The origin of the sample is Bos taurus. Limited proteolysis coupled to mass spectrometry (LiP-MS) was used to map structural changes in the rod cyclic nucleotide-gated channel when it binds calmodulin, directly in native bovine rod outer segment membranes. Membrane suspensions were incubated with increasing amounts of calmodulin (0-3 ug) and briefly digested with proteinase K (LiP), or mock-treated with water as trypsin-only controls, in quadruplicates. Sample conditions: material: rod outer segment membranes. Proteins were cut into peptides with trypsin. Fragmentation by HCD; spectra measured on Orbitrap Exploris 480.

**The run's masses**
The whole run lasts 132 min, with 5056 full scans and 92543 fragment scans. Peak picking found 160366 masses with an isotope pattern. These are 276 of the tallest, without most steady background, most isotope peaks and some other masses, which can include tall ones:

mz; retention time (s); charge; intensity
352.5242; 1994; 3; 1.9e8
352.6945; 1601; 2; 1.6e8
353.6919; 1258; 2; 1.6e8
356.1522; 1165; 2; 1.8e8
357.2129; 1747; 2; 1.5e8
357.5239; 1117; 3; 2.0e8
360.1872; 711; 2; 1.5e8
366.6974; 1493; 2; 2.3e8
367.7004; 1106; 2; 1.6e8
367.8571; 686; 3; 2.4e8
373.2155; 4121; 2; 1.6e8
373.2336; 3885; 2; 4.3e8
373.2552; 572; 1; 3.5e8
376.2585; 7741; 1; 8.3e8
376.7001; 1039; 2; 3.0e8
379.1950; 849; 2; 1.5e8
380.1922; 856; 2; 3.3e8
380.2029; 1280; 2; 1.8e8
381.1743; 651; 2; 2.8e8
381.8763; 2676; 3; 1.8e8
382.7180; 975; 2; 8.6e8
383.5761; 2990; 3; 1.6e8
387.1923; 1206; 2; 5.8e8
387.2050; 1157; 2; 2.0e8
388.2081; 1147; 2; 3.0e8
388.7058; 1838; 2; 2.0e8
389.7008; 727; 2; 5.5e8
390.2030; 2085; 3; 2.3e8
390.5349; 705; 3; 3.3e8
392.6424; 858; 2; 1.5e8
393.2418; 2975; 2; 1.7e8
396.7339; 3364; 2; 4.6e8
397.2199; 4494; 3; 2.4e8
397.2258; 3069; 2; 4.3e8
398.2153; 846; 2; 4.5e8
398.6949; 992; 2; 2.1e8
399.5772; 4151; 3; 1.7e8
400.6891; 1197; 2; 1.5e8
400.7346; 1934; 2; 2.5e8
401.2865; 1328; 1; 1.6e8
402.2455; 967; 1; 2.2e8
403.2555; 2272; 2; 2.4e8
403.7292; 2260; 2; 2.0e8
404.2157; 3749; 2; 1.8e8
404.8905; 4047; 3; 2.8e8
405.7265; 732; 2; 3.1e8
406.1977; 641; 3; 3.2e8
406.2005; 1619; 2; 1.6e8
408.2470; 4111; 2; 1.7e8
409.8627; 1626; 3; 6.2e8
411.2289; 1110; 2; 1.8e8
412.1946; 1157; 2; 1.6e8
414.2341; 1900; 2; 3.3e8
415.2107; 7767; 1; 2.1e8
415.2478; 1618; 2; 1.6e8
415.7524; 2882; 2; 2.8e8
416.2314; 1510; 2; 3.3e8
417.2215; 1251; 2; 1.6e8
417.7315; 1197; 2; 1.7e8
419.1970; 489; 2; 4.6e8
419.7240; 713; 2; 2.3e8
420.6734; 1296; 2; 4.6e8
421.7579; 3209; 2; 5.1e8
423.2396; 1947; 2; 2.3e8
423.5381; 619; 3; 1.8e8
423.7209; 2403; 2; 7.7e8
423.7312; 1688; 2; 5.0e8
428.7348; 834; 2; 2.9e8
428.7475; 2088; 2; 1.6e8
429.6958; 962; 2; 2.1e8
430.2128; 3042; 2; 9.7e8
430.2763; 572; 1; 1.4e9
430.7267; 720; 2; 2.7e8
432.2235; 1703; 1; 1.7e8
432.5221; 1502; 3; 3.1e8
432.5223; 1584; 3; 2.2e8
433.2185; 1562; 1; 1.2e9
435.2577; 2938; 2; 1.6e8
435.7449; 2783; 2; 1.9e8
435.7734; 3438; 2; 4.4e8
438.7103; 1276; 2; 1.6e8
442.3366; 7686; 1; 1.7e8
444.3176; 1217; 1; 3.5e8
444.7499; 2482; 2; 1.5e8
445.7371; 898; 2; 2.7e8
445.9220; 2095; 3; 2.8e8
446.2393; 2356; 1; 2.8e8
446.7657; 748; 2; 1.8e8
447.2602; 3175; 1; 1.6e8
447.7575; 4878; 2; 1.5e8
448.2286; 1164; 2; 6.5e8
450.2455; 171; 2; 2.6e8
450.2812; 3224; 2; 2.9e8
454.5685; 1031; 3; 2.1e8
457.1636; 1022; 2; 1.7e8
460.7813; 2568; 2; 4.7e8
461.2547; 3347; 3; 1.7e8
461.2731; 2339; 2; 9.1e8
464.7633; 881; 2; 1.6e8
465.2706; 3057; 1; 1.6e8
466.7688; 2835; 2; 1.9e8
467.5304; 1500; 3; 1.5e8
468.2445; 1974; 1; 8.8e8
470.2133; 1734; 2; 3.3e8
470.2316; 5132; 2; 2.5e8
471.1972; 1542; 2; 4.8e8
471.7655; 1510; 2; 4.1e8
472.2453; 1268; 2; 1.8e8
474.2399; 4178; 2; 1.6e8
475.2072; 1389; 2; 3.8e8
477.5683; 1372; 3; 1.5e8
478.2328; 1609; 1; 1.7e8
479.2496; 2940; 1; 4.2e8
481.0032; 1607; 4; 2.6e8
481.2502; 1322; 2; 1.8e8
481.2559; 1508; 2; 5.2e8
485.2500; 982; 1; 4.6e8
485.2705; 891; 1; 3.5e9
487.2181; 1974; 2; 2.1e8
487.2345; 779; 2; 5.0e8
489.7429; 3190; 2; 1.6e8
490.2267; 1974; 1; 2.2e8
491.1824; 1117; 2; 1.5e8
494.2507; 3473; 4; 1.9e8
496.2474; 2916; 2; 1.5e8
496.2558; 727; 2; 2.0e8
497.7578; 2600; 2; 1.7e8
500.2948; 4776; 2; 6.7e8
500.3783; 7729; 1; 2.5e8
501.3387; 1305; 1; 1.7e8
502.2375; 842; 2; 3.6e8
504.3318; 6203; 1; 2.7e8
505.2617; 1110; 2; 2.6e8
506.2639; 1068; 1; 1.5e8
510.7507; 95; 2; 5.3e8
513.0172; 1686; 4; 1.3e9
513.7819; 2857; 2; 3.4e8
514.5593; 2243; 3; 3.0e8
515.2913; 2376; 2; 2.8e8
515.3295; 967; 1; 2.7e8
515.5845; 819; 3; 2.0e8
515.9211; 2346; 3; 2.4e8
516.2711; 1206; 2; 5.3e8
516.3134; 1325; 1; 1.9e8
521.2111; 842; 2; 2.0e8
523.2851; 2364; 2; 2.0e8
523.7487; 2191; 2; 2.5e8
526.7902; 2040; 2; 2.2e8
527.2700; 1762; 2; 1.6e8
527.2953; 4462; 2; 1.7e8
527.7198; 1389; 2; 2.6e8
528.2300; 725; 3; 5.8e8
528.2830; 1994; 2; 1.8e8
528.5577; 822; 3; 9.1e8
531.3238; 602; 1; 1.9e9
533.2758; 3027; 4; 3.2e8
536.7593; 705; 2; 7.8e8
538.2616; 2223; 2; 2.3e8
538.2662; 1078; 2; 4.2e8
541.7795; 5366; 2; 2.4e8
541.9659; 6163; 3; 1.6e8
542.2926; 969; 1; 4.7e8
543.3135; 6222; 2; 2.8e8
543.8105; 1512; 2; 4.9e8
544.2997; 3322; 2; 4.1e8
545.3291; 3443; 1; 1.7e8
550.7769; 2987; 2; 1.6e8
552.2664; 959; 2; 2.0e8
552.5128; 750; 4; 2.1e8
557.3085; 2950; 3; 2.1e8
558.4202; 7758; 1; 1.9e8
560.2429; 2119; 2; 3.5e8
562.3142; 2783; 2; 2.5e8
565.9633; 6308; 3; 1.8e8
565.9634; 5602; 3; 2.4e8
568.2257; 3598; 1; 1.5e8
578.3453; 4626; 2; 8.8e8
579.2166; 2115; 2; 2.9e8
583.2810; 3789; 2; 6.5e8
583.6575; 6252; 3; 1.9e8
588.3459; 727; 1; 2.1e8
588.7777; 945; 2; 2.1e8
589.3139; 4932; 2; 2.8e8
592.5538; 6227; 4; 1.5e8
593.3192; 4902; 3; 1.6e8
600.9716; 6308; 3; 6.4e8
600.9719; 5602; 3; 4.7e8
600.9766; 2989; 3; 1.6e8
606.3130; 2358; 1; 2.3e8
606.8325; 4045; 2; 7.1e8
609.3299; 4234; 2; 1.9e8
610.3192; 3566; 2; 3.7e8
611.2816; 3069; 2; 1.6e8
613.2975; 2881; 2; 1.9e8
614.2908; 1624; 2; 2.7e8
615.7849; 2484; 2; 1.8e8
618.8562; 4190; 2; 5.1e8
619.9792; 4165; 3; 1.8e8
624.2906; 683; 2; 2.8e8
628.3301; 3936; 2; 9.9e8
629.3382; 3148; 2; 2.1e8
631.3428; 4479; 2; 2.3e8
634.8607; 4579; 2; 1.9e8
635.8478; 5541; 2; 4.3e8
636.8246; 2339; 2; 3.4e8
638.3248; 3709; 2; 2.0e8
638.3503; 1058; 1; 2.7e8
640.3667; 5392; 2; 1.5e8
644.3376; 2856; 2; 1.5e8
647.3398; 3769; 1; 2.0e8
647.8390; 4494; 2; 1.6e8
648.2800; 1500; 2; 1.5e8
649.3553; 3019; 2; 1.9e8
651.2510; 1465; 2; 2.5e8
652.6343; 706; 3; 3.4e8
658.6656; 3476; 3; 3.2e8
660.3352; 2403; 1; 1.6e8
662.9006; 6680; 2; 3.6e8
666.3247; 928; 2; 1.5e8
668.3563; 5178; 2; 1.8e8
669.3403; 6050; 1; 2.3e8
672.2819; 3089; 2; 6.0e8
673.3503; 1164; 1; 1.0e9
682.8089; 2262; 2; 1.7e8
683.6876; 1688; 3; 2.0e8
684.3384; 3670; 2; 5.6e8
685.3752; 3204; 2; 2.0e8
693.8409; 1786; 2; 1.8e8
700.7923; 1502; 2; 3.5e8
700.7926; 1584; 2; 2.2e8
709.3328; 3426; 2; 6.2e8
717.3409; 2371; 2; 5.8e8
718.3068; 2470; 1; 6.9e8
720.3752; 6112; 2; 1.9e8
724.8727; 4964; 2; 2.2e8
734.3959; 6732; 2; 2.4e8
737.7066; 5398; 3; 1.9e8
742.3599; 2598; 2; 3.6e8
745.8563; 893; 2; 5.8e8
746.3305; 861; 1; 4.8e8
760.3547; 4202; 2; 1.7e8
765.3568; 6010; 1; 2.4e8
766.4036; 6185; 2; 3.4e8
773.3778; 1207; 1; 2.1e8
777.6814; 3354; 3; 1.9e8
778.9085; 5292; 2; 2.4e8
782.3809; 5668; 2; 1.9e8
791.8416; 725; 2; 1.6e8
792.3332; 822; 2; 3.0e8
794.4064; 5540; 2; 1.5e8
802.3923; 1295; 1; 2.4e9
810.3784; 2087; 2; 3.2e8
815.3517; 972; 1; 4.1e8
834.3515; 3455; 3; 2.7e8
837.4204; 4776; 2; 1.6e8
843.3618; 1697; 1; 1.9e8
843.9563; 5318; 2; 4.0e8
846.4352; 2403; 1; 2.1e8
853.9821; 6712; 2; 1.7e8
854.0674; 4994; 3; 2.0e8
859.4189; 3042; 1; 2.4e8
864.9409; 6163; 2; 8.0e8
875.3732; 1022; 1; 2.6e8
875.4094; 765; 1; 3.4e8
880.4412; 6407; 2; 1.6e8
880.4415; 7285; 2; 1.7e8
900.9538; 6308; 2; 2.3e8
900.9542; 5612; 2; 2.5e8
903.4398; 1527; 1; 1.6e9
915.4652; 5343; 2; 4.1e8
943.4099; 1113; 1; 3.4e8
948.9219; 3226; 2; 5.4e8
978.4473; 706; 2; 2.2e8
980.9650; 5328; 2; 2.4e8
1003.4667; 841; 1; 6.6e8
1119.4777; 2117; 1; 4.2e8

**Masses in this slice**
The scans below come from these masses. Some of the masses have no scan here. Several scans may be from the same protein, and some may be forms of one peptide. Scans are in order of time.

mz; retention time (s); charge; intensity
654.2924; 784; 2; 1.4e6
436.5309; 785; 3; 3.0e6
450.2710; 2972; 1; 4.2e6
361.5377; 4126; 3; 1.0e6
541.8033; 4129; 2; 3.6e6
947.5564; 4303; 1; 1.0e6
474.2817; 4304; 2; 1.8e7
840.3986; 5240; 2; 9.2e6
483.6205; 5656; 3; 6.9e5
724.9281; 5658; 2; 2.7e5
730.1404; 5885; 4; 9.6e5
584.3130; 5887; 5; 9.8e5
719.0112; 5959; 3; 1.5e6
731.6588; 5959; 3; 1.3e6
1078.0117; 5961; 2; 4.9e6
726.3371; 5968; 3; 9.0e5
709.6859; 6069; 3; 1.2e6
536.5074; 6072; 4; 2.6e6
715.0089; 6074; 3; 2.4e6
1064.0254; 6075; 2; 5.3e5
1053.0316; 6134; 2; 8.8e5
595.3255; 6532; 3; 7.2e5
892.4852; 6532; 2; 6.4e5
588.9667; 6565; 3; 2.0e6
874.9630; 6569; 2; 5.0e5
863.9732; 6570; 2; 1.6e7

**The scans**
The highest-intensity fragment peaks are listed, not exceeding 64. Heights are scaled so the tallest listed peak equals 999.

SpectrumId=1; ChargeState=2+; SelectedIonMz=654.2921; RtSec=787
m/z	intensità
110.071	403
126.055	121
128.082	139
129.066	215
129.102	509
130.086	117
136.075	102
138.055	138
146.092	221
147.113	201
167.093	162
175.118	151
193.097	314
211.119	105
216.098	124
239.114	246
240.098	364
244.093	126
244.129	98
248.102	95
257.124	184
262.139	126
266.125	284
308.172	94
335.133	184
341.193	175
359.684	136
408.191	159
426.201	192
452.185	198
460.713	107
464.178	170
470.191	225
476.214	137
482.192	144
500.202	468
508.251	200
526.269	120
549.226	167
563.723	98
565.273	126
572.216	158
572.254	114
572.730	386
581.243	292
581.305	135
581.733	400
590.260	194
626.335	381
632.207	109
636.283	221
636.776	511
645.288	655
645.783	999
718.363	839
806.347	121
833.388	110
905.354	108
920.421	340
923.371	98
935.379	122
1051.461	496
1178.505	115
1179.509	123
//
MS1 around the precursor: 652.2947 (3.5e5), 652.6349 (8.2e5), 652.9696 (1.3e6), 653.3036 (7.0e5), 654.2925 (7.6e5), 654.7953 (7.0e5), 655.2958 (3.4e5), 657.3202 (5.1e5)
Call: QQMSDHRYDK
How sure: almost certain
From: N(G),N(G)-dimethylarginine dimethylaminohydrolase 1 (DDAH1, P56965)
Explained peaks:
147.11 y1+
262.14 y2+
581.31 y4+
718.36 y5+
359.68 y5++
833.39 y6+
920.42 y7+
460.71 y7++
1051.46 y8+
1179.51 y9+
590.26 y9++
257.12 b2+
581.24 b9++
129.10 y1-H2O+
130.09 y1-NH3+
244.13 y2-H2O+
408.19 y6-H2O++
239.11 b2-H2O+
240.10 b2-NH3+
572.22 b5-H2O+
572.73 b9-NH3++
645.29 precursor-H2O++
645.78 precursor-NH3++
572.25 int. DHRY
110.07 imm(H)
136.08 imm(Y)

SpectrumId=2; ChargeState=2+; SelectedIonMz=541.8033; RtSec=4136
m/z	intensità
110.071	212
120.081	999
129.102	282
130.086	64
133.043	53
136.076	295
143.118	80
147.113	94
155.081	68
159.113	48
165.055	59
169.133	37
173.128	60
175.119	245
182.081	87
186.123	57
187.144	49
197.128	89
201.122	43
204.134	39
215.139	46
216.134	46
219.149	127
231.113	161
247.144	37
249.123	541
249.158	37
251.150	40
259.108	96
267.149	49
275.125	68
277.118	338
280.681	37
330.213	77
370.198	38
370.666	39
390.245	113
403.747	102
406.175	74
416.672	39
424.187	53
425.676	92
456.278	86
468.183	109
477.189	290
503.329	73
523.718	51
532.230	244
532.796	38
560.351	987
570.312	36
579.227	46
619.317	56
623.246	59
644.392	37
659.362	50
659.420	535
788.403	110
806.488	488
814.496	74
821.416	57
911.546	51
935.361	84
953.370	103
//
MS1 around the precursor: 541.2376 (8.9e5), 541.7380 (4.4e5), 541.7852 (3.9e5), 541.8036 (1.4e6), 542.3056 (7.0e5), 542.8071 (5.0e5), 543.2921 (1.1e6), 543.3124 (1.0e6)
Call: EFFVGLSKR
How sure: almost certain
From: N(G),N(G)-dimethylarginine dimethylaminohydrolase 1 (DDAH1, P56965)
Explained peaks:
175.12 y1+
390.25 y3+
503.33 y4+
560.35 y5+
280.68 y5++
659.42 y6+
330.21 y6++
806.49 y7+
403.75 y7++
277.12 b2+
424.19 b3+
259.11 b2-H2O+
406.18 b3-H2O+
249.12 a2+
532.80 precursor-H2O++
173.13 int. LS-CO
201.12 int. LS
216.13 int. SK
219.15 int. FV-CO
247.14 int. FV
120.08 imm(F)

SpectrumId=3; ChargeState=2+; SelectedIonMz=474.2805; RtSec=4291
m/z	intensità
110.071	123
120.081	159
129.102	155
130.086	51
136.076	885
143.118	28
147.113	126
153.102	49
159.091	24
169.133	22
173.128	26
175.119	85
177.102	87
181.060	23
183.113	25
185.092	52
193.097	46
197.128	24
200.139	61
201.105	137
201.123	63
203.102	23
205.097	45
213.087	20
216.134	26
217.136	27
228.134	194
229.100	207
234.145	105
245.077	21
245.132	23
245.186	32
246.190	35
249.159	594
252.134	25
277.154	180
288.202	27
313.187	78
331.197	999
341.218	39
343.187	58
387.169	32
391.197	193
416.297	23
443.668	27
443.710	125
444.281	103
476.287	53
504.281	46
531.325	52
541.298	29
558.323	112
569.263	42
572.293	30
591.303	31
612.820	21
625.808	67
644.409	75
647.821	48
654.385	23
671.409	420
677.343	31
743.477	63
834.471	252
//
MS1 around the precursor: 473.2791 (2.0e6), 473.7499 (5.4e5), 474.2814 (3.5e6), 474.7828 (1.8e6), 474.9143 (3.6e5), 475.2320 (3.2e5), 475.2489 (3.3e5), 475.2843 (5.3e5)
Call: IYLNIPSK
How sure: almost certain
From: N(G),N(G)-dimethylarginine dimethylaminohydrolase 1 (DDAH1, P56965)
Explained peaks:
147.11 y1+
234.15 y2+
331.20 y3+
444.28 y4+
558.32 y5+
671.41 y6+
834.47 y7+
277.15 b2+
504.28 b4+
129.10 y1-H2O+
130.09 y1-NH3+
216.13 y2-H2O+
313.19 y3-H2O+
541.30 y5-NH3+
654.39 y6-NH3+
249.16 a2+
476.29 a4+
185.09 int. PS
200.14 int. LN-CO
228.13 int. LN
341.22 int. LNI
391.20 int. YLN
136.08 imm(Y)

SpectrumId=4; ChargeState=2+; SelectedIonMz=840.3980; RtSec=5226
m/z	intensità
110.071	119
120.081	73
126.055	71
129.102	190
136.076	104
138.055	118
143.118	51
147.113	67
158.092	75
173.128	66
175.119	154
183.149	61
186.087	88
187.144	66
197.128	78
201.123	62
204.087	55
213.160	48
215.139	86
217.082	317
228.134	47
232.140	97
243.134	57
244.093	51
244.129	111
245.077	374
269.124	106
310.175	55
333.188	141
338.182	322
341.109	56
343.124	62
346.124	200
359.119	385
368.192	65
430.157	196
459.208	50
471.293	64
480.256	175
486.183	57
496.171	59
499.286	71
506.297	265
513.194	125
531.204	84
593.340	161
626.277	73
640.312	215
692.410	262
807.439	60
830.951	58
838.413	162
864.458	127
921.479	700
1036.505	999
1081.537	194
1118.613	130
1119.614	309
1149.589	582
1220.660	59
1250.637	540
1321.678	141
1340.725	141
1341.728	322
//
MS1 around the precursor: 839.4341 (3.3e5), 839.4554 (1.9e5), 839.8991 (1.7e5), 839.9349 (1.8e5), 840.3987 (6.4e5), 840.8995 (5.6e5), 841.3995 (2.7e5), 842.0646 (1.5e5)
Call: DENATLDGGDVLFTGR
How sure: almost certain
From: N(G),N(G)-dimethylarginine dimethylaminohydrolase 1 (DDAH1, P56965)
Explained peaks:
175.12 y1+
232.14 y2+
333.19 y3+
480.26 y4+
593.34 y5+
692.41 y6+
807.44 y7+
864.46 y8+
921.48 y9+
1036.51 y10+
1149.59 y11+
1250.64 y12+
1321.68 y13+
245.08 b2+
359.12 b3+
430.16 b4+
531.20 b5+
158.09 y1-NH3+
341.11 b3-H2O+
513.19 b5-H2O+
626.28 b6-H2O+
217.08 a2+
186.09 int. NA
187.14 int. TL-CO
197.13 int. TL-H2O
213.16 int. VL
215.14 int. TL
244.09 int. EN
120.08 imm(F)

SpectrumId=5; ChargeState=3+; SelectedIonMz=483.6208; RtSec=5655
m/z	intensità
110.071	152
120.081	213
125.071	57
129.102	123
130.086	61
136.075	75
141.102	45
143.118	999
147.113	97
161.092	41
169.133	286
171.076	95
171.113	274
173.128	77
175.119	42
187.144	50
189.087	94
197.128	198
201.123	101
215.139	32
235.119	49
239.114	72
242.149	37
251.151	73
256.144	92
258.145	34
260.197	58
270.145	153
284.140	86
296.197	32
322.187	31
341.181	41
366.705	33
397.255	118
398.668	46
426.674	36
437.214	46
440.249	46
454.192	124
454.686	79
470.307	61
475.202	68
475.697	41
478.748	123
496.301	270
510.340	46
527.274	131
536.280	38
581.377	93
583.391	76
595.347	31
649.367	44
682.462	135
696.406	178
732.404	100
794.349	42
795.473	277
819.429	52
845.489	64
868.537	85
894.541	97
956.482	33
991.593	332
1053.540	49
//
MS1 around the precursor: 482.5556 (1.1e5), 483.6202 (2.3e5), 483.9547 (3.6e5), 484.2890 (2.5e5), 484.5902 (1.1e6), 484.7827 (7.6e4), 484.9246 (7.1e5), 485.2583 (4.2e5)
Call: AVSTVPVVDALHLK
How sure: almost certain
From: N(G),N(G)-dimethylarginine dimethylaminohydrolase 1 (DDAH1, P56965)
Explained peaks:
147.11 y1+
260.20 y2+
397.26 y3+
510.34 y4+
581.38 y5+
696.41 y6+
795.47 y7+
894.54 y8+
991.59 y9+
496.30 y9++
171.11 b2+
258.15 b3+
129.10 y1-H2O+
130.09 y1-NH3+
341.18 b4-H2O+
440.25 b5-H2O+
143.12 a2+
161.09 int. ST-CO
169.13 int. VP-CO
171.08 int. ST-H2O
173.13 int. TV-CO
189.09 int. ST
197.13 int. VP
201.12 int. TV
251.15 int. LH
296.20 int. VPV
322.19 int. ALH
437.21 int. DALH
595.35 int. PVVDAL
110.07 imm(H)

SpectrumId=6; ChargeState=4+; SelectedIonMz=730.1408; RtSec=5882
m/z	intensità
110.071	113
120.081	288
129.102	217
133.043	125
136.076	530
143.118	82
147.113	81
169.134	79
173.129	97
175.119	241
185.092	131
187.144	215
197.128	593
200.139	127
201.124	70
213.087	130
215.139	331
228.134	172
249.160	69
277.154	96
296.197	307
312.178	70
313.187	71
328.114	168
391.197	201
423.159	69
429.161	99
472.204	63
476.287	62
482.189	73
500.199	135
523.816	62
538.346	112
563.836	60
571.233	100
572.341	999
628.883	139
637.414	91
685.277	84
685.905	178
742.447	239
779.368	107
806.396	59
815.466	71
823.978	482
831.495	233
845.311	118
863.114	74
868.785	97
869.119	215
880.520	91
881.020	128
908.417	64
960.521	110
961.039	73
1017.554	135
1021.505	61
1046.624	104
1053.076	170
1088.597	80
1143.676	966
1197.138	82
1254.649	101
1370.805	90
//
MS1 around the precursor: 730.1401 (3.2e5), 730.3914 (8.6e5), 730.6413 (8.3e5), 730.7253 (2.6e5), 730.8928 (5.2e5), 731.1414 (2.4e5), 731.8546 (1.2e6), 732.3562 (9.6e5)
Call: LTVPDDTAANC(cam)IYLNIPSKGHVLLHR
How sure: almost certain
From: N(G),N(G)-dimethylarginine dimethylaminohydrolase 1 (DDAH1, P56965)
Explained peaks:
175.12 y1+
312.18 y2+
538.35 y4+
637.41 y5+
831.50 y7+
1046.62 y9+
523.82 y9++
1143.68 y10+
572.34 y10++
628.88 y11++
1370.81 y12+
685.91 y12++
742.45 y13++
823.98 y14++
880.52 y15++
1017.55 y17++
1053.08 y18++
1088.60 y19++
868.79 y23+++
215.14 b2+
815.47 y14-NH3++
197.13 b2-H2O+
296.20 b3-H2O+
187.14 a2+
173.13 int. TV-CO
185.09 int. PS
200.14 int. LN-CO
201.12 int. TV
213.09 int. PD
228.13 int. LN
249.16 int. IY-CO
277.15 int. IY
313.19 int. PSK
328.11 int. PDD
391.20 int. YLN
429.16 int. PDDT
500.20 int. PDDTA
571.23 int. PDDTAA
110.07 imm(H)
133.04 imm(C(cam))
136.08 imm(Y)
869.12 y23+++ M+1
881.02 y15++ M+1

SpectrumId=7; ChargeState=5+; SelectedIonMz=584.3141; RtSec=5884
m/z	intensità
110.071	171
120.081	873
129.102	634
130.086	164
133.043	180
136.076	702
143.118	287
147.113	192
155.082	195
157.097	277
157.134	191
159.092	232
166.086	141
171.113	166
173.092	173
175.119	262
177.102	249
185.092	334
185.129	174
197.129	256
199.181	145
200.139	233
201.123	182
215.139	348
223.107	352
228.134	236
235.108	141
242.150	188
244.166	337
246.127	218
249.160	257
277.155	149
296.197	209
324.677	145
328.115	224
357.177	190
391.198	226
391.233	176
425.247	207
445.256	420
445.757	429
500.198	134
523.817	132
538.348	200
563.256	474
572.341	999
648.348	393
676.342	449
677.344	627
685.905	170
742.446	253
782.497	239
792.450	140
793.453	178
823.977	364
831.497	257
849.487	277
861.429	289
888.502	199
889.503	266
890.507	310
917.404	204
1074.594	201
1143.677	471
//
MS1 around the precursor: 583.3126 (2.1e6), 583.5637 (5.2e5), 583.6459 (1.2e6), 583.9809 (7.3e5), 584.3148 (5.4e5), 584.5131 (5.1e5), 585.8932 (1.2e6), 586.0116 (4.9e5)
Same neutral mass as scan 6, in a different charge state and at about the same time. The peaks in common include that scan's y4+, y7+, y9++, y10+, y10++, y12++, y13++ and y14++.
Call: LTVPDDTAANC(cam)IYLNIPSKGHVLLHR
How sure: highly likely
From: N(G),N(G)-dimethylarginine dimethylaminohydrolase 1 (DDAH1, P56965)
Explained peaks:
175.12 y1+
538.35 y4+
831.50 y7+
523.82 y9++
1143.68 y10+
572.34 y10++
685.91 y12++
742.45 y13++
823.98 y14++
215.14 b2+
197.13 b2-H2O+
296.20 b3-H2O+
328.12 int. PDD
391.20 int. YLN
500.20 int. PDDTA
110.07 imm(H)
133.04 imm(C(cam))
136.08 imm(Y)

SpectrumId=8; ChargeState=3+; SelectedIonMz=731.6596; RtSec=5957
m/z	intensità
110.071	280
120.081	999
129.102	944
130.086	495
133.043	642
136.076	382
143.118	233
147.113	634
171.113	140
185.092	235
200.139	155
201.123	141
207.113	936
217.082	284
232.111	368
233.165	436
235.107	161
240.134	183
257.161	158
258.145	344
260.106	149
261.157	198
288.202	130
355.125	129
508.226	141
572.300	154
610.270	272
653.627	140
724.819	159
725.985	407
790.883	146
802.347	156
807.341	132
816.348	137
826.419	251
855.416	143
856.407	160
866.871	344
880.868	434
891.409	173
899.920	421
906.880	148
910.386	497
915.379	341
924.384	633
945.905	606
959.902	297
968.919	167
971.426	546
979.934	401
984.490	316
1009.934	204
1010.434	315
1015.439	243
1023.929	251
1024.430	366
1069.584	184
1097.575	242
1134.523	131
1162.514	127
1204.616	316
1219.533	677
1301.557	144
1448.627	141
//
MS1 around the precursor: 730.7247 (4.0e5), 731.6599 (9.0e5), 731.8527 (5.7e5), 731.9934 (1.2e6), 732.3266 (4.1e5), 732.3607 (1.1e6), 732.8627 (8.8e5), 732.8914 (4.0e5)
Call: SFC(cam)SMAGPNLIAIGSSESAQK, carrying a calcium ion in place of two protons (+37.947 Da) at an undetermined site
How sure: about even
From: N(G),N(G)-dimethylarginine dimethylaminohydrolase 1 (DDAH1, P56965), if the peptide is right
Explained peaks:
147.11 y1+
1015.44 y10+
508.23 y10++
790.88 y16++
856.41 y17++
899.92 y18++
979.93 y19++
653.63 y19+++
235.11 b2+
129.10 y1-H2O+
130.09 y1-NH3+
257.16 y2-H2O+
258.15 y2-NH3+
891.41 y18-NH3++
971.43 y19-NH3++
207.11 a2+
725.99 precursor-NH3+++
260.11 int. MAG
120.08 imm(F)
133.04 imm(C(cam))

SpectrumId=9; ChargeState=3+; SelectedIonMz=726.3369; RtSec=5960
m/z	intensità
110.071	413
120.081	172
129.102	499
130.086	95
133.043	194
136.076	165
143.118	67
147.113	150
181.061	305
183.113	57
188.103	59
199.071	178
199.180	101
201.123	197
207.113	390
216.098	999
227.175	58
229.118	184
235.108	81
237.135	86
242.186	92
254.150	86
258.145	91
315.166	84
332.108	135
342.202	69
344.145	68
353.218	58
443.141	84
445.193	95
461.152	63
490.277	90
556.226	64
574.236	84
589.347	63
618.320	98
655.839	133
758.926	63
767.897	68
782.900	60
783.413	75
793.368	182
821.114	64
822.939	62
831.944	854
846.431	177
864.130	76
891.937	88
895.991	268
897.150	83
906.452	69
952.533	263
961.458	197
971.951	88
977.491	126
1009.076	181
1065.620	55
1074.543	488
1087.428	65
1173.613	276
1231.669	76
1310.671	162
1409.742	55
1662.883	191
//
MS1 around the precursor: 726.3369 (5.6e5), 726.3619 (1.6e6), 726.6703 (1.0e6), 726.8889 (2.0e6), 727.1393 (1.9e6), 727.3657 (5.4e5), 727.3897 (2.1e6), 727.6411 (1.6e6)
Call: unidentified

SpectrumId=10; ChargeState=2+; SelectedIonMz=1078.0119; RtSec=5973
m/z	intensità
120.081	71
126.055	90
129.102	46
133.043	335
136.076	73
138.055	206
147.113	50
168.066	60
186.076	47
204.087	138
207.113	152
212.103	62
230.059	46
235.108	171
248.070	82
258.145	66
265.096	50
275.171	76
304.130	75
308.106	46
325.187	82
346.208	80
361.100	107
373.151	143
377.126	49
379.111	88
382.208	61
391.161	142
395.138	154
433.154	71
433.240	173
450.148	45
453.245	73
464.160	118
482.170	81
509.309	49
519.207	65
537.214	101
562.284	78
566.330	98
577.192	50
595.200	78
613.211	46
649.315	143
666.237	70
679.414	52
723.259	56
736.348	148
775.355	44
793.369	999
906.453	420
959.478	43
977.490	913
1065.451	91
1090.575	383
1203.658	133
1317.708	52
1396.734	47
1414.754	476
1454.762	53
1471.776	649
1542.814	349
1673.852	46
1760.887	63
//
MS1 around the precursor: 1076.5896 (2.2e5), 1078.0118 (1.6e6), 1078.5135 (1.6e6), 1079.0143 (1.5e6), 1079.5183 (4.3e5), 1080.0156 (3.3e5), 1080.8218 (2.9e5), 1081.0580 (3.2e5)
Call: SFC(cam)SMAGPNLIAIGSSESAQK
How sure: almost certain
From: N(G),N(G)-dimethylarginine dimethylaminohydrolase 1 (DDAH1, P56965)
Explained peaks:
147.11 y1+
275.17 y2+
346.21 y3+
433.24 y4+
562.28 y5+
649.32 y6+
736.35 y7+
793.37 y8+
906.45 y9+
977.49 y10+
1090.58 y11+
1203.66 y12+
1317.71 y13+
1414.75 y14+
1471.78 y15+
1542.81 y16+
1673.85 y17+
1760.89 y18+
235.11 b2+
395.14 b3+
482.17 b4+
613.21 b5+
1065.45 b10+
129.10 y1-H2O+
258.15 y2-NH3+
775.36 y8-H2O+
959.48 y10-H2O+
1396.73 y14-H2O+
377.13 b3-H2O+
464.16 b4-H2O+
595.20 b5-H2O+
666.24 b6-H2O+
723.26 b7-H2O+
207.11 a2+
212.10 int. PN
230.06 int. C(cam)S-H2O
248.07 int. C(cam)S
308.11 int. FC(cam)
325.19 int. PNL
361.10 int. C(cam)SM-H2O
379.11 int. C(cam)SM
382.21 int. GPNL
450.15 int. C(cam)SMA
509.31 int. PNLIA
120.08 imm(F)
133.04 imm(C(cam))

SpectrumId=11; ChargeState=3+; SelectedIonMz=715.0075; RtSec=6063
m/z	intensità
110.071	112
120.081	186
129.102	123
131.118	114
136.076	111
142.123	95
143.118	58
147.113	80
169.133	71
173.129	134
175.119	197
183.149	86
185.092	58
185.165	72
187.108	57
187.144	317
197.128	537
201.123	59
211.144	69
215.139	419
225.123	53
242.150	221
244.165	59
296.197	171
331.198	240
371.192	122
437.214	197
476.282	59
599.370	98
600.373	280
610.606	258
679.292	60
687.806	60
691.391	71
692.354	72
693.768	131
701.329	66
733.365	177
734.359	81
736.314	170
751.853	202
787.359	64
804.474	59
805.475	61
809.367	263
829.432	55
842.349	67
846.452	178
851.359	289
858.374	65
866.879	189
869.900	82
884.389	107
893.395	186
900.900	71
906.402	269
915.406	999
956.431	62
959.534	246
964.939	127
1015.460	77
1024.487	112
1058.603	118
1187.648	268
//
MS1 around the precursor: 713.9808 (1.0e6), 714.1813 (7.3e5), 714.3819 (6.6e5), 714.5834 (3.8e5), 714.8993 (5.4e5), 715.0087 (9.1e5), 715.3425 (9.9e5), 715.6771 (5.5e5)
Call: no peptide assigned

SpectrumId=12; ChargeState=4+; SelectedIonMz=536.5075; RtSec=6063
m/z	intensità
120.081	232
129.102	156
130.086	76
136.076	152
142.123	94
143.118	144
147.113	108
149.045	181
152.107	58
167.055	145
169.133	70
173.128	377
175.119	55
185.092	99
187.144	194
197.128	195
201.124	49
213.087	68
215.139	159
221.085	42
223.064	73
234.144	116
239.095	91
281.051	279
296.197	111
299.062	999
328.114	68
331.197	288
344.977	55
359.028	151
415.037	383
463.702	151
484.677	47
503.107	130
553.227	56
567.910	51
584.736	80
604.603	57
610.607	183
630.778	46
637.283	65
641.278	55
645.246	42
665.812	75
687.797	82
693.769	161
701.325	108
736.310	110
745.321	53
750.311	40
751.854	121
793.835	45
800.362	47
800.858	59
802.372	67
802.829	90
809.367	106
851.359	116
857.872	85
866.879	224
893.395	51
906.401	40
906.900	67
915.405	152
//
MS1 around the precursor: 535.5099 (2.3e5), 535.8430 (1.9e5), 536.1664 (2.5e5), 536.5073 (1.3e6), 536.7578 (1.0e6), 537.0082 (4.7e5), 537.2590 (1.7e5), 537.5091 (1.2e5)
Call: no confident match

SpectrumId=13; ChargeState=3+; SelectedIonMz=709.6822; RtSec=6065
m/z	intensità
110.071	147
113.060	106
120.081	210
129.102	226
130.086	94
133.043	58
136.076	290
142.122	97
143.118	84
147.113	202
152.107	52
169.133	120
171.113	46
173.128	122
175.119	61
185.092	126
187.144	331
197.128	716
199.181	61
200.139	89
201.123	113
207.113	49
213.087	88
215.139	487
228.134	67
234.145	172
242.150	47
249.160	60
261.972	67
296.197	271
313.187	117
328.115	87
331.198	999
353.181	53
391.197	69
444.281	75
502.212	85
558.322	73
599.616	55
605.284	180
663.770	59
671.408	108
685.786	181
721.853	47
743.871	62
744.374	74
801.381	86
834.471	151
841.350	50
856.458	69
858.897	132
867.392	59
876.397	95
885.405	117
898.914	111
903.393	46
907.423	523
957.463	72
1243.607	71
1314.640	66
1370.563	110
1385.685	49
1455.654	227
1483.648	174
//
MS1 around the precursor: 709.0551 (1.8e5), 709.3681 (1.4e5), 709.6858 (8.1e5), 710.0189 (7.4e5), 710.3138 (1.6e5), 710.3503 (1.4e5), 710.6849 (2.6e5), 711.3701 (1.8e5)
Call: none found

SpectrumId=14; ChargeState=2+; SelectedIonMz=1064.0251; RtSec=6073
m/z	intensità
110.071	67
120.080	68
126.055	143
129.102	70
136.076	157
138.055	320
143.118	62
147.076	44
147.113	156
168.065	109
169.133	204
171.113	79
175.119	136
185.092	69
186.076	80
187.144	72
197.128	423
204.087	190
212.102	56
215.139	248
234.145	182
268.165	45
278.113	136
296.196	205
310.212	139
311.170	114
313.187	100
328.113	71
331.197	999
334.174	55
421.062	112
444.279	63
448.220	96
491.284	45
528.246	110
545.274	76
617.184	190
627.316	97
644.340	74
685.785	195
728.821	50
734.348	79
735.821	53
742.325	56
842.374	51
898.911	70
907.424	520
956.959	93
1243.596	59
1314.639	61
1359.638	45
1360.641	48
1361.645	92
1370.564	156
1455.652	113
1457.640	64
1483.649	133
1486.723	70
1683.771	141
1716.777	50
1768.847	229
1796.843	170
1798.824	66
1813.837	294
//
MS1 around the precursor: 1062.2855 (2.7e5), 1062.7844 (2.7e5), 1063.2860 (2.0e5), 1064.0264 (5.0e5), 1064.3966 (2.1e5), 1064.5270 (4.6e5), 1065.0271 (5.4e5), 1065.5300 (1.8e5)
Call: unassigned

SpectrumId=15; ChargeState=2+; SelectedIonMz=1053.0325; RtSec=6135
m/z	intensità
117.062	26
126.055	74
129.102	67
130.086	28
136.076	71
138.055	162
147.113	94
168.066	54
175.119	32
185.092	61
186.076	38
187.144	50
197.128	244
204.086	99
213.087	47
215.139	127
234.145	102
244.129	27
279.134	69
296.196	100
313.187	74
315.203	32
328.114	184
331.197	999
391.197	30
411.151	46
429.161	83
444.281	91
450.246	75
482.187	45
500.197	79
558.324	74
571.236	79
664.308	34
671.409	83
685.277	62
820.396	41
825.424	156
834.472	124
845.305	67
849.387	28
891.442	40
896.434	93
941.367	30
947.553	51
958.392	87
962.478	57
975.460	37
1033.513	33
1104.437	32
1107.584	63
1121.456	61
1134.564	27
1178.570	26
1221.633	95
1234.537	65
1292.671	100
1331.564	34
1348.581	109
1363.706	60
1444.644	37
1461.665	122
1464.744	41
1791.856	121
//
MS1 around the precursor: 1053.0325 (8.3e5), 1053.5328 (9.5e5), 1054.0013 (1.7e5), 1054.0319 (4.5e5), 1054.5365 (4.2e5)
Compared with scan 6, this peptide measures about 812.48 Da lighter. Recurring here: scan 6's b2+. Shifted by that mass: scan 6's y9+ to 234.15 (y2+ here), y10+ to 331.20 (y3+ here), y12+ to 558.32 (y5+ here).
Call: LTVPDDTAANC(cam)IYLNIPSK
How sure: almost certain
From: N(G),N(G)-dimethylarginine dimethylaminohydrolase 1 (DDAH1, P56965)
Explained peaks:
147.11 y1+
234.15 y2+
331.20 y3+
444.28 y4+
558.32 y5+
671.41 y6+
834.47 y7+
947.55 y8+
1107.58 y9+
1221.63 y10+
1292.67 y11+
1363.71 y12+
1464.74 y13+
1791.86 y16+
896.43 y16++
215.14 b2+
129.10 y1-H2O+
130.09 y1-NH3+
313.19 y3-H2O+
197.13 b2-H2O+
296.20 b3-H2O+
187.14 a2+
185.09 int. PS
213.09 int. PD
244.13 int. TAA
328.11 int. PDD
391.20 int. YLN
429.16 int. PDDT
500.20 int. PDDTA
571.24 int. PDDTAA
136.08 imm(Y)

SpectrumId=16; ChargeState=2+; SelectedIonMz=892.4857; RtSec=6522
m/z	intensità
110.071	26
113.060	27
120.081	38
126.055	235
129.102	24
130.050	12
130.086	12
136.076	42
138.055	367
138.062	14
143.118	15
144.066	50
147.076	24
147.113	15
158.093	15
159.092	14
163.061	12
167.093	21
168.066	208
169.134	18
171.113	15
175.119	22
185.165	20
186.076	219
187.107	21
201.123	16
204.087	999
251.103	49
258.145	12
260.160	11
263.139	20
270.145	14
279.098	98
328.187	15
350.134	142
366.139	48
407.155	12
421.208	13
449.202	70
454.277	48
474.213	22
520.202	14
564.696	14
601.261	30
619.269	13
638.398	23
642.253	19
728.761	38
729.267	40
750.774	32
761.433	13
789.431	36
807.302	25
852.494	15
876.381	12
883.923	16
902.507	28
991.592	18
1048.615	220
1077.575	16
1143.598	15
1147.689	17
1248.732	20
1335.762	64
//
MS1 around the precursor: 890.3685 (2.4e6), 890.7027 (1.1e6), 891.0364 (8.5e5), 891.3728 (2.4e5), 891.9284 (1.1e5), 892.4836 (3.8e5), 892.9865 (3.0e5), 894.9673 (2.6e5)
Call: DYAVSTVPVVDALH(cam)LK
How sure: more likely than not
From: N(G),N(G)-dimethylarginine dimethylaminohydrolase 1 (DDAH1, P56965), if the peptide is right
Explained peaks:
147.11 y1+
454.28 y3+
638.40 y5+
852.49 y7+
1048.62 y9+
1147.69 y10+
1248.73 y11+
1335.76 y12+
279.10 b2+
350.13 b3+
449.20 b4+
129.10 y1-H2O+
130.09 y1-NH3+
619.27 b6-H2O+
251.10 a2+
421.21 a4+
258.15 int. AVS
110.07 imm(H)
136.08 imm(Y)

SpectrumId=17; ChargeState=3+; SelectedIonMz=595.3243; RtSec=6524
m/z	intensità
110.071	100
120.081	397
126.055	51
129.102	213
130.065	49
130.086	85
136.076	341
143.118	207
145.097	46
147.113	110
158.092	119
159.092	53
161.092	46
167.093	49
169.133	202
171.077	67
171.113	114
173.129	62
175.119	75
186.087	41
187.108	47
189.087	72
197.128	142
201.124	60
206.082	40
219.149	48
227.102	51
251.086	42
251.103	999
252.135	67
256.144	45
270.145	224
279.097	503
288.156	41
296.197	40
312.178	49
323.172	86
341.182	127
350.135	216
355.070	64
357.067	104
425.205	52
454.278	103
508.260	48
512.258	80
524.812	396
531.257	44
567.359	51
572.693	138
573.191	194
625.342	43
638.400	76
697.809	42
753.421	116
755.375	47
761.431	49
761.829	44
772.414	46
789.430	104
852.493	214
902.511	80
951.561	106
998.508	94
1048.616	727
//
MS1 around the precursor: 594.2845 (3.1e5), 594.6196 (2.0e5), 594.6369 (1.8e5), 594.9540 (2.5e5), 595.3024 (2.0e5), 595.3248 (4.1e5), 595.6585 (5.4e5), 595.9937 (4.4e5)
Call: DYAVSTVPVVDALH(cam)LK
How sure: more likely than not
From: N(G),N(G)-dimethylarginine dimethylaminohydrolase 1 (DDAH1, P56965), if the peptide is right
Explained peaks:
147.11 y1+
454.28 y3+
567.36 y4+
638.40 y5+
753.42 y6+
852.49 y7+
951.56 y8+
1048.62 y9+
524.81 y9++
279.10 b2+
350.14 b3+
129.10 y1-H2O+
130.09 y1-NH3+
251.10 a2+
143.12 int. AV-CO
161.09 int. ST-CO
169.13 int. VP-CO
171.08 int. ST-H2O
171.11 int. AV
173.13 int. TV-CO
187.11 int. VS
189.09 int. ST
197.13 int. VP
201.12 int. TV
270.15 int. VST-H2O
288.16 int. VST
296.20 int. VPV
110.07 imm(H)
136.08 imm(Y)

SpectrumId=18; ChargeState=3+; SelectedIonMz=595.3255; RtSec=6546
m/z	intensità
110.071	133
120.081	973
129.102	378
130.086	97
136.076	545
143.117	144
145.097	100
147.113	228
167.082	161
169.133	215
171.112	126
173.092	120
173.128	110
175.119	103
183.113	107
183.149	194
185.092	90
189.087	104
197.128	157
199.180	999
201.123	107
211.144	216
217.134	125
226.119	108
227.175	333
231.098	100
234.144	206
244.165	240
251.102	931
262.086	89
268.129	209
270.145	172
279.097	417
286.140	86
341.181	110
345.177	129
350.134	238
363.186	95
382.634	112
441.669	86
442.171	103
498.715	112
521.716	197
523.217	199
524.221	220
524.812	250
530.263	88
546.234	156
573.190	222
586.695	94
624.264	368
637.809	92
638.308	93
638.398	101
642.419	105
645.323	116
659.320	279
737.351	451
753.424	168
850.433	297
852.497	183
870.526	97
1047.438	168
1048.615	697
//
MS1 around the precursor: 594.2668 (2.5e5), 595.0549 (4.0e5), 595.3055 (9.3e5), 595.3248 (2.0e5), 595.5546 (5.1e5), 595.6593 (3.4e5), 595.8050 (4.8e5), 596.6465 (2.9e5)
Call: DYAVSTVPVVDALH(cam)LK
How sure: less likely
From: N(G),N(G)-dimethylarginine dimethylaminohydrolase 1 (DDAH1, P56965), if the peptide is right
Explained peaks:
147.11 y1+
638.40 y5+
753.42 y6+
852.50 y7+
1048.62 y9+
524.81 y9++
279.10 b2+
350.13 b3+
129.10 y1-H2O+
130.09 y1-NH3+
251.10 a2+
286.14 int. VDA
110.07 imm(H)
136.08 imm(Y)

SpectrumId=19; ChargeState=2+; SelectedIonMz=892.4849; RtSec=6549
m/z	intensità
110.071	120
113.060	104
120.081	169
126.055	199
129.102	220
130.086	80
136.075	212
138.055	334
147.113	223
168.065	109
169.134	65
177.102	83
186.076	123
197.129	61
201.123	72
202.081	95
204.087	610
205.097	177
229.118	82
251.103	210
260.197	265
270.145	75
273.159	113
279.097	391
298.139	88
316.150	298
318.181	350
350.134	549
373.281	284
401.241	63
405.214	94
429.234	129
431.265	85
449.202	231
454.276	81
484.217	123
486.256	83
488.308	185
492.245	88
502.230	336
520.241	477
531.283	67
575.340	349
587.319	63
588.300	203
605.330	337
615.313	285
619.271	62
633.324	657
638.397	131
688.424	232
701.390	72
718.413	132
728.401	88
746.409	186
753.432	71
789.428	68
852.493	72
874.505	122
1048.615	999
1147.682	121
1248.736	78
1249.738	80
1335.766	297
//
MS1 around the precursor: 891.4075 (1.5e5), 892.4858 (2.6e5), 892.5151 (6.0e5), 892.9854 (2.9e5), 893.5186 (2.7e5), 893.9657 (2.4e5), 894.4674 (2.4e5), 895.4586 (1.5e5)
Call: DYAVSTVPVVDALH(cam)LK
How sure: highly likely
From: N(G),N(G)-dimethylarginine dimethylaminohydrolase 1 (DDAH1, P56965)
Explained peaks:
147.11 y1+
260.20 y2+
454.28 y3+
638.40 y5+
753.43 y6+
852.49 y7+
1048.62 y9+
1147.68 y10+
1248.74 y11+
1335.77 y12+
279.10 b2+
350.13 b3+
449.20 b4+
129.10 y1-H2O+
130.09 y1-NH3+
619.27 b6-H2O+
251.10 a2+
110.07 imm(H)
136.08 imm(Y)
1249.74 y11+ M+1

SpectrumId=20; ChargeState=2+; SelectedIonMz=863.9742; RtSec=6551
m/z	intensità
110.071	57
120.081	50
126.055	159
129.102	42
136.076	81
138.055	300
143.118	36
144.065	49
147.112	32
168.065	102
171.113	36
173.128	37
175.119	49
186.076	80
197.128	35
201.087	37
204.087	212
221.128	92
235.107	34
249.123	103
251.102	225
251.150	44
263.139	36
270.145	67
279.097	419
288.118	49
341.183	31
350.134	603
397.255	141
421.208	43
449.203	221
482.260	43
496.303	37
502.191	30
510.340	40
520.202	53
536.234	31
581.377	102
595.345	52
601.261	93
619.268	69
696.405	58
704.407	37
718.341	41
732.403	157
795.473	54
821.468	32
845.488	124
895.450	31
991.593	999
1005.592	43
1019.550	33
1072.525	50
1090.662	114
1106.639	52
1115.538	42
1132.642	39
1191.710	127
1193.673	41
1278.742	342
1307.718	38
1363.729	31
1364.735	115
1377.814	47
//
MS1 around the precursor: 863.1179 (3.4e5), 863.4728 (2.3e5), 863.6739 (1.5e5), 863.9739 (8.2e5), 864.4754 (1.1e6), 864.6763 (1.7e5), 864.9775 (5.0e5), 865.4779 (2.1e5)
Relative to scan 19, this peptide measures about 57.02 Da lighter. The peaks in common include scan 19's b2+, b3+, b4+ and y1+. Shifted by that mass: that scan's y3+ to 397.26, y5+ to 581.38, y6+ to 696.41, y7+ to 795.47, y9+ to 991.59.
Call: DYAVSTVPVVDALHLK
How sure: almost certain
From: N(G),N(G)-dimethylarginine dimethylaminohydrolase 1 (DDAH1, P56965)
Explained peaks:
147.11 y1+
397.26 y3+
510.34 y4+
581.38 y5+
696.41 y6+
795.47 y7+
991.59 y9+
496.30 y9++
1090.66 y10+
1191.71 y11+
1278.74 y12+
1377.81 y13+
279.10 b2+
350.13 b3+
449.20 b4+
536.23 b5+
129.10 y1-H2O+
619.27 b6-H2O+
718.34 b7-H2O+
251.10 a2+
421.21 a4+
143.12 int. AV-CO
171.11 int. AV
197.13 int. VP
235.11 int. YA
251.15 int. LH
482.26 int. PVVDA
595.35 int. PVVDAL
110.07 imm(H)
136.08 imm(Y)

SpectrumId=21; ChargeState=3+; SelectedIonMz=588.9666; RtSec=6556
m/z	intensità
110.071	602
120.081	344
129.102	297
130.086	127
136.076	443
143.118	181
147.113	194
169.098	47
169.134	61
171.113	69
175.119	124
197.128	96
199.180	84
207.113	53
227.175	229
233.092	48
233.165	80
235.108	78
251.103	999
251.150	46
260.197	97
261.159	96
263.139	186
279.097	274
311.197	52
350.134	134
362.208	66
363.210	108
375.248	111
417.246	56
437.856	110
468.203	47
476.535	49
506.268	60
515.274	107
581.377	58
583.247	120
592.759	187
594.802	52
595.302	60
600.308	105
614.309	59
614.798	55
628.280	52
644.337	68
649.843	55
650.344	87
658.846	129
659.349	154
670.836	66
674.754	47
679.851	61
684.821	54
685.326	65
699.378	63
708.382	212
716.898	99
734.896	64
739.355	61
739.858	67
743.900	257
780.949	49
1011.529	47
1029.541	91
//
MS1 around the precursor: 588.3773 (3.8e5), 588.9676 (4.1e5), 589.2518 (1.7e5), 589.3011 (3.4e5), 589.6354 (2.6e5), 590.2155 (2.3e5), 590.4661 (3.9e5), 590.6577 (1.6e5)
Call: DYAVSTVPVVDALHLK with a calcium ion in place of two protons (+37.947 Da) (unlocalised)
How sure: about even
From: N(G),N(G)-dimethylarginine dimethylaminohydrolase 1 (DDAH1, P56965), if the peptide is right
Explained peaks:
147.11 y1+
260.20 y2+
581.38 y5+
1029.54 y9+
515.27 y9++
658.85 y12++
708.38 y13++
743.90 y14++
279.10 b2+
350.13 b3+
129.10 y1-H2O+
130.09 y1-NH3+
1011.53 y9-H2O+
506.27 y9-H2O++
649.84 y12-H2O++
699.38 y13-H2O++
734.90 y14-H2O++
251.10 a2+
143.12 int. AV-CO
169.13 int. VP-CO
171.11 int. AV
197.13 int. VP
207.11 int. YA-CO
235.11 int. YA
251.15 int. LH
110.07 imm(H)
136.08 imm(Y)
650.34 y12-H2O++ M+1
659.35 y12++ M+1

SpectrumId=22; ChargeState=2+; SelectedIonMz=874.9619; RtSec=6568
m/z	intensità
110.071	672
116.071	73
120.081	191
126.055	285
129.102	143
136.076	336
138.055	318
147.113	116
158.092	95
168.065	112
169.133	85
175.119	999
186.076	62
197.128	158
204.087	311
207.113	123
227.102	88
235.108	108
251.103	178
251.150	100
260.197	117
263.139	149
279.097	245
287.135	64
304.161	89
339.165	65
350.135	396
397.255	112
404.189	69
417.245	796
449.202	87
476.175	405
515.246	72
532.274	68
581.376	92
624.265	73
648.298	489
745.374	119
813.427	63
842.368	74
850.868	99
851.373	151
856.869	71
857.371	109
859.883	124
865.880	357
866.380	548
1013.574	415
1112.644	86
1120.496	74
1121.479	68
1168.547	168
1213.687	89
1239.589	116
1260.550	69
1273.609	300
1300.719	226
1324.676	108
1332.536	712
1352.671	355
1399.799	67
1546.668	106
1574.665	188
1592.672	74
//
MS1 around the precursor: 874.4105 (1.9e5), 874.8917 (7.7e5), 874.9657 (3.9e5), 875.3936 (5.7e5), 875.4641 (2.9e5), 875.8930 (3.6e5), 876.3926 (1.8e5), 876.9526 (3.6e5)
Against scan 20, this peptide measures about 21.98 Da heavier. Recurring here: scan 20's b2+, b3+, b4+, y1+, y3+ and y5+. Moved by the same mass: that scan's y9+ to 1013.57, y10+ to 1112.64, y11+ to 1213.69, y12+ to 1300.72, y13+ to 1399.80.
Call: DYAVSTVPVVDALHLK with a sodium ion in place of a proton (+21.982 Da); the site is not settled
How sure: highly likely
From: N(G),N(G)-dimethylarginine dimethylaminohydrolase 1 (DDAH1, P56965)
Explained peaks:
147.11 y1+
260.20 y2+
397.26 y3+
581.38 y5+
1013.57 y9+
1112.64 y10+
1213.69 y11+
1300.72 y12+
1399.80 y13+
279.10 b2+
350.14 b3+
449.20 b4+
1168.55 b11+
1239.59 b12+
1352.67 b13+
745.37 b14++
129.10 y1-H2O+
251.10 a2+
1324.68 a13+
110.07 imm(H)
136.08 imm(Y)

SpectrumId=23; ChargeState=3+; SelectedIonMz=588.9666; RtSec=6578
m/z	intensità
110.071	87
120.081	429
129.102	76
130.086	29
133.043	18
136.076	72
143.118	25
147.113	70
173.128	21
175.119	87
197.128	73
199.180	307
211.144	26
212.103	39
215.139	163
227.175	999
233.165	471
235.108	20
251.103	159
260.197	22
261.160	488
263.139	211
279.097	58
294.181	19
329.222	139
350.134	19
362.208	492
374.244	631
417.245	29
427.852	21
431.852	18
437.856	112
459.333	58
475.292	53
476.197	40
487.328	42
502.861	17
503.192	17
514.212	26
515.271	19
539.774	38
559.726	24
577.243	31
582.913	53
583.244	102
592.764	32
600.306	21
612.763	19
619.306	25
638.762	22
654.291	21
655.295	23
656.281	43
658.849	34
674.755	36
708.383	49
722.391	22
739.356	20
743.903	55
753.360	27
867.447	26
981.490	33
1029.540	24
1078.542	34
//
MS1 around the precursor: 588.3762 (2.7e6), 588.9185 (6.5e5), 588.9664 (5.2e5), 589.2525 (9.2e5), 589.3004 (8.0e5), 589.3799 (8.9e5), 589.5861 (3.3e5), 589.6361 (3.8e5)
Call: DYAVSTVPVVDALHLK with a calcium ion in place of two protons (+37.947 Da); the site is not settled
How sure: about even
From: N(G),N(G)-dimethylarginine dimethylaminohydrolase 1 (DDAH1, P56965), if the peptide is right
Explained peaks:
147.11 y1+
260.20 y2+
1029.54 y9+
515.27 y9++
658.85 y12++
708.38 y13++
743.90 y14++
279.10 b2+
350.13 b3+
129.10 y1-H2O+
130.09 y1-NH3+
251.10 a2+
110.07 imm(H)
136.08 imm(Y)

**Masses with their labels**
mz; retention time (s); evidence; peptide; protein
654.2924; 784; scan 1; QQMSDHRYDK; DDAH1
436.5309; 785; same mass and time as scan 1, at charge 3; QQMSDHRYDK; DDAH1
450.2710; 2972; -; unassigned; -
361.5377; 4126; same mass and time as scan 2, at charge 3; EFFVGLSKR; DDAH1
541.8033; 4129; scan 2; EFFVGLSKR; DDAH1
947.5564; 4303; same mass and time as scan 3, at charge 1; IYLNIPSK; DDAH1
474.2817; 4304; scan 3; IYLNIPSK; DDAH1
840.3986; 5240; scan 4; DENATLDGGDVLFTGR; DDAH1
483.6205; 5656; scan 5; AVSTVPVVDALHLK; DDAH1
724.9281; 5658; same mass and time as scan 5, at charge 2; AVSTVPVVDALHLK; DDAH1
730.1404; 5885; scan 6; LTVPDDTAANC(cam)IYLNIPSKGHVLLHR; DDAH1
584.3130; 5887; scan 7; LTVPDDTAANC(cam)IYLNIPSKGHVLLHR; DDAH1
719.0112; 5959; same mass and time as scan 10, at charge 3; SFC(cam)SMAGPNLIAIGSSESAQK; DDAH1
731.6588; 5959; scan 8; SFC(cam)SMAGPNLIAIGSSESAQK plus a calcium ion in place of two protons (+37.947 Da), site not determined (only a guess); DDAH1, if the peptide is right
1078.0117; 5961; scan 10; SFC(cam)SMAGPNLIAIGSSESAQK; DDAH1
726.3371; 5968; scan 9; unassigned; -
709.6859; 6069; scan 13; unassigned; -
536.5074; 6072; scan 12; unassigned; -
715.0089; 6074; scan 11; unassigned; -
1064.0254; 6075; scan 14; unassigned; -
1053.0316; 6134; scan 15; LTVPDDTAANC(cam)IYLNIPSK; DDAH1
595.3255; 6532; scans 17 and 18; DYAVSTVPVVDALH(cam)LK (uncertain); DDAH1, if the peptide is right
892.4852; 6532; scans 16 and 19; DYAVSTVPVVDALH(cam)LK; DDAH1
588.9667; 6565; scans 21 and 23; DYAVSTVPVVDALHLK, carrying a calcium ion in place of two protons (+37.947 Da) at an undetermined site (only a guess); DDAH1, if the peptide is right
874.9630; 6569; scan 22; DYAVSTVPVVDALHLK and a sodium ion in place of a proton (+21.982 Da), position not fixed by the fragments; DDAH1
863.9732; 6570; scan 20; DYAVSTVPVVDALHLK; DDAH1

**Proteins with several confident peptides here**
- Scans 1, 2, 3, 4, 5, 6, 7, 10, 15, 19, 20 and 22: 9 peptides of N(G),N(G)-dimethylarginine dimethylaminohydrolase 1 (DDAH1, P56965). These scans cover residues 121-145, 160-196 and 202-237 of its 285 residues. Scans 8, 16, 17, 18, 21 and 23 may belong here too.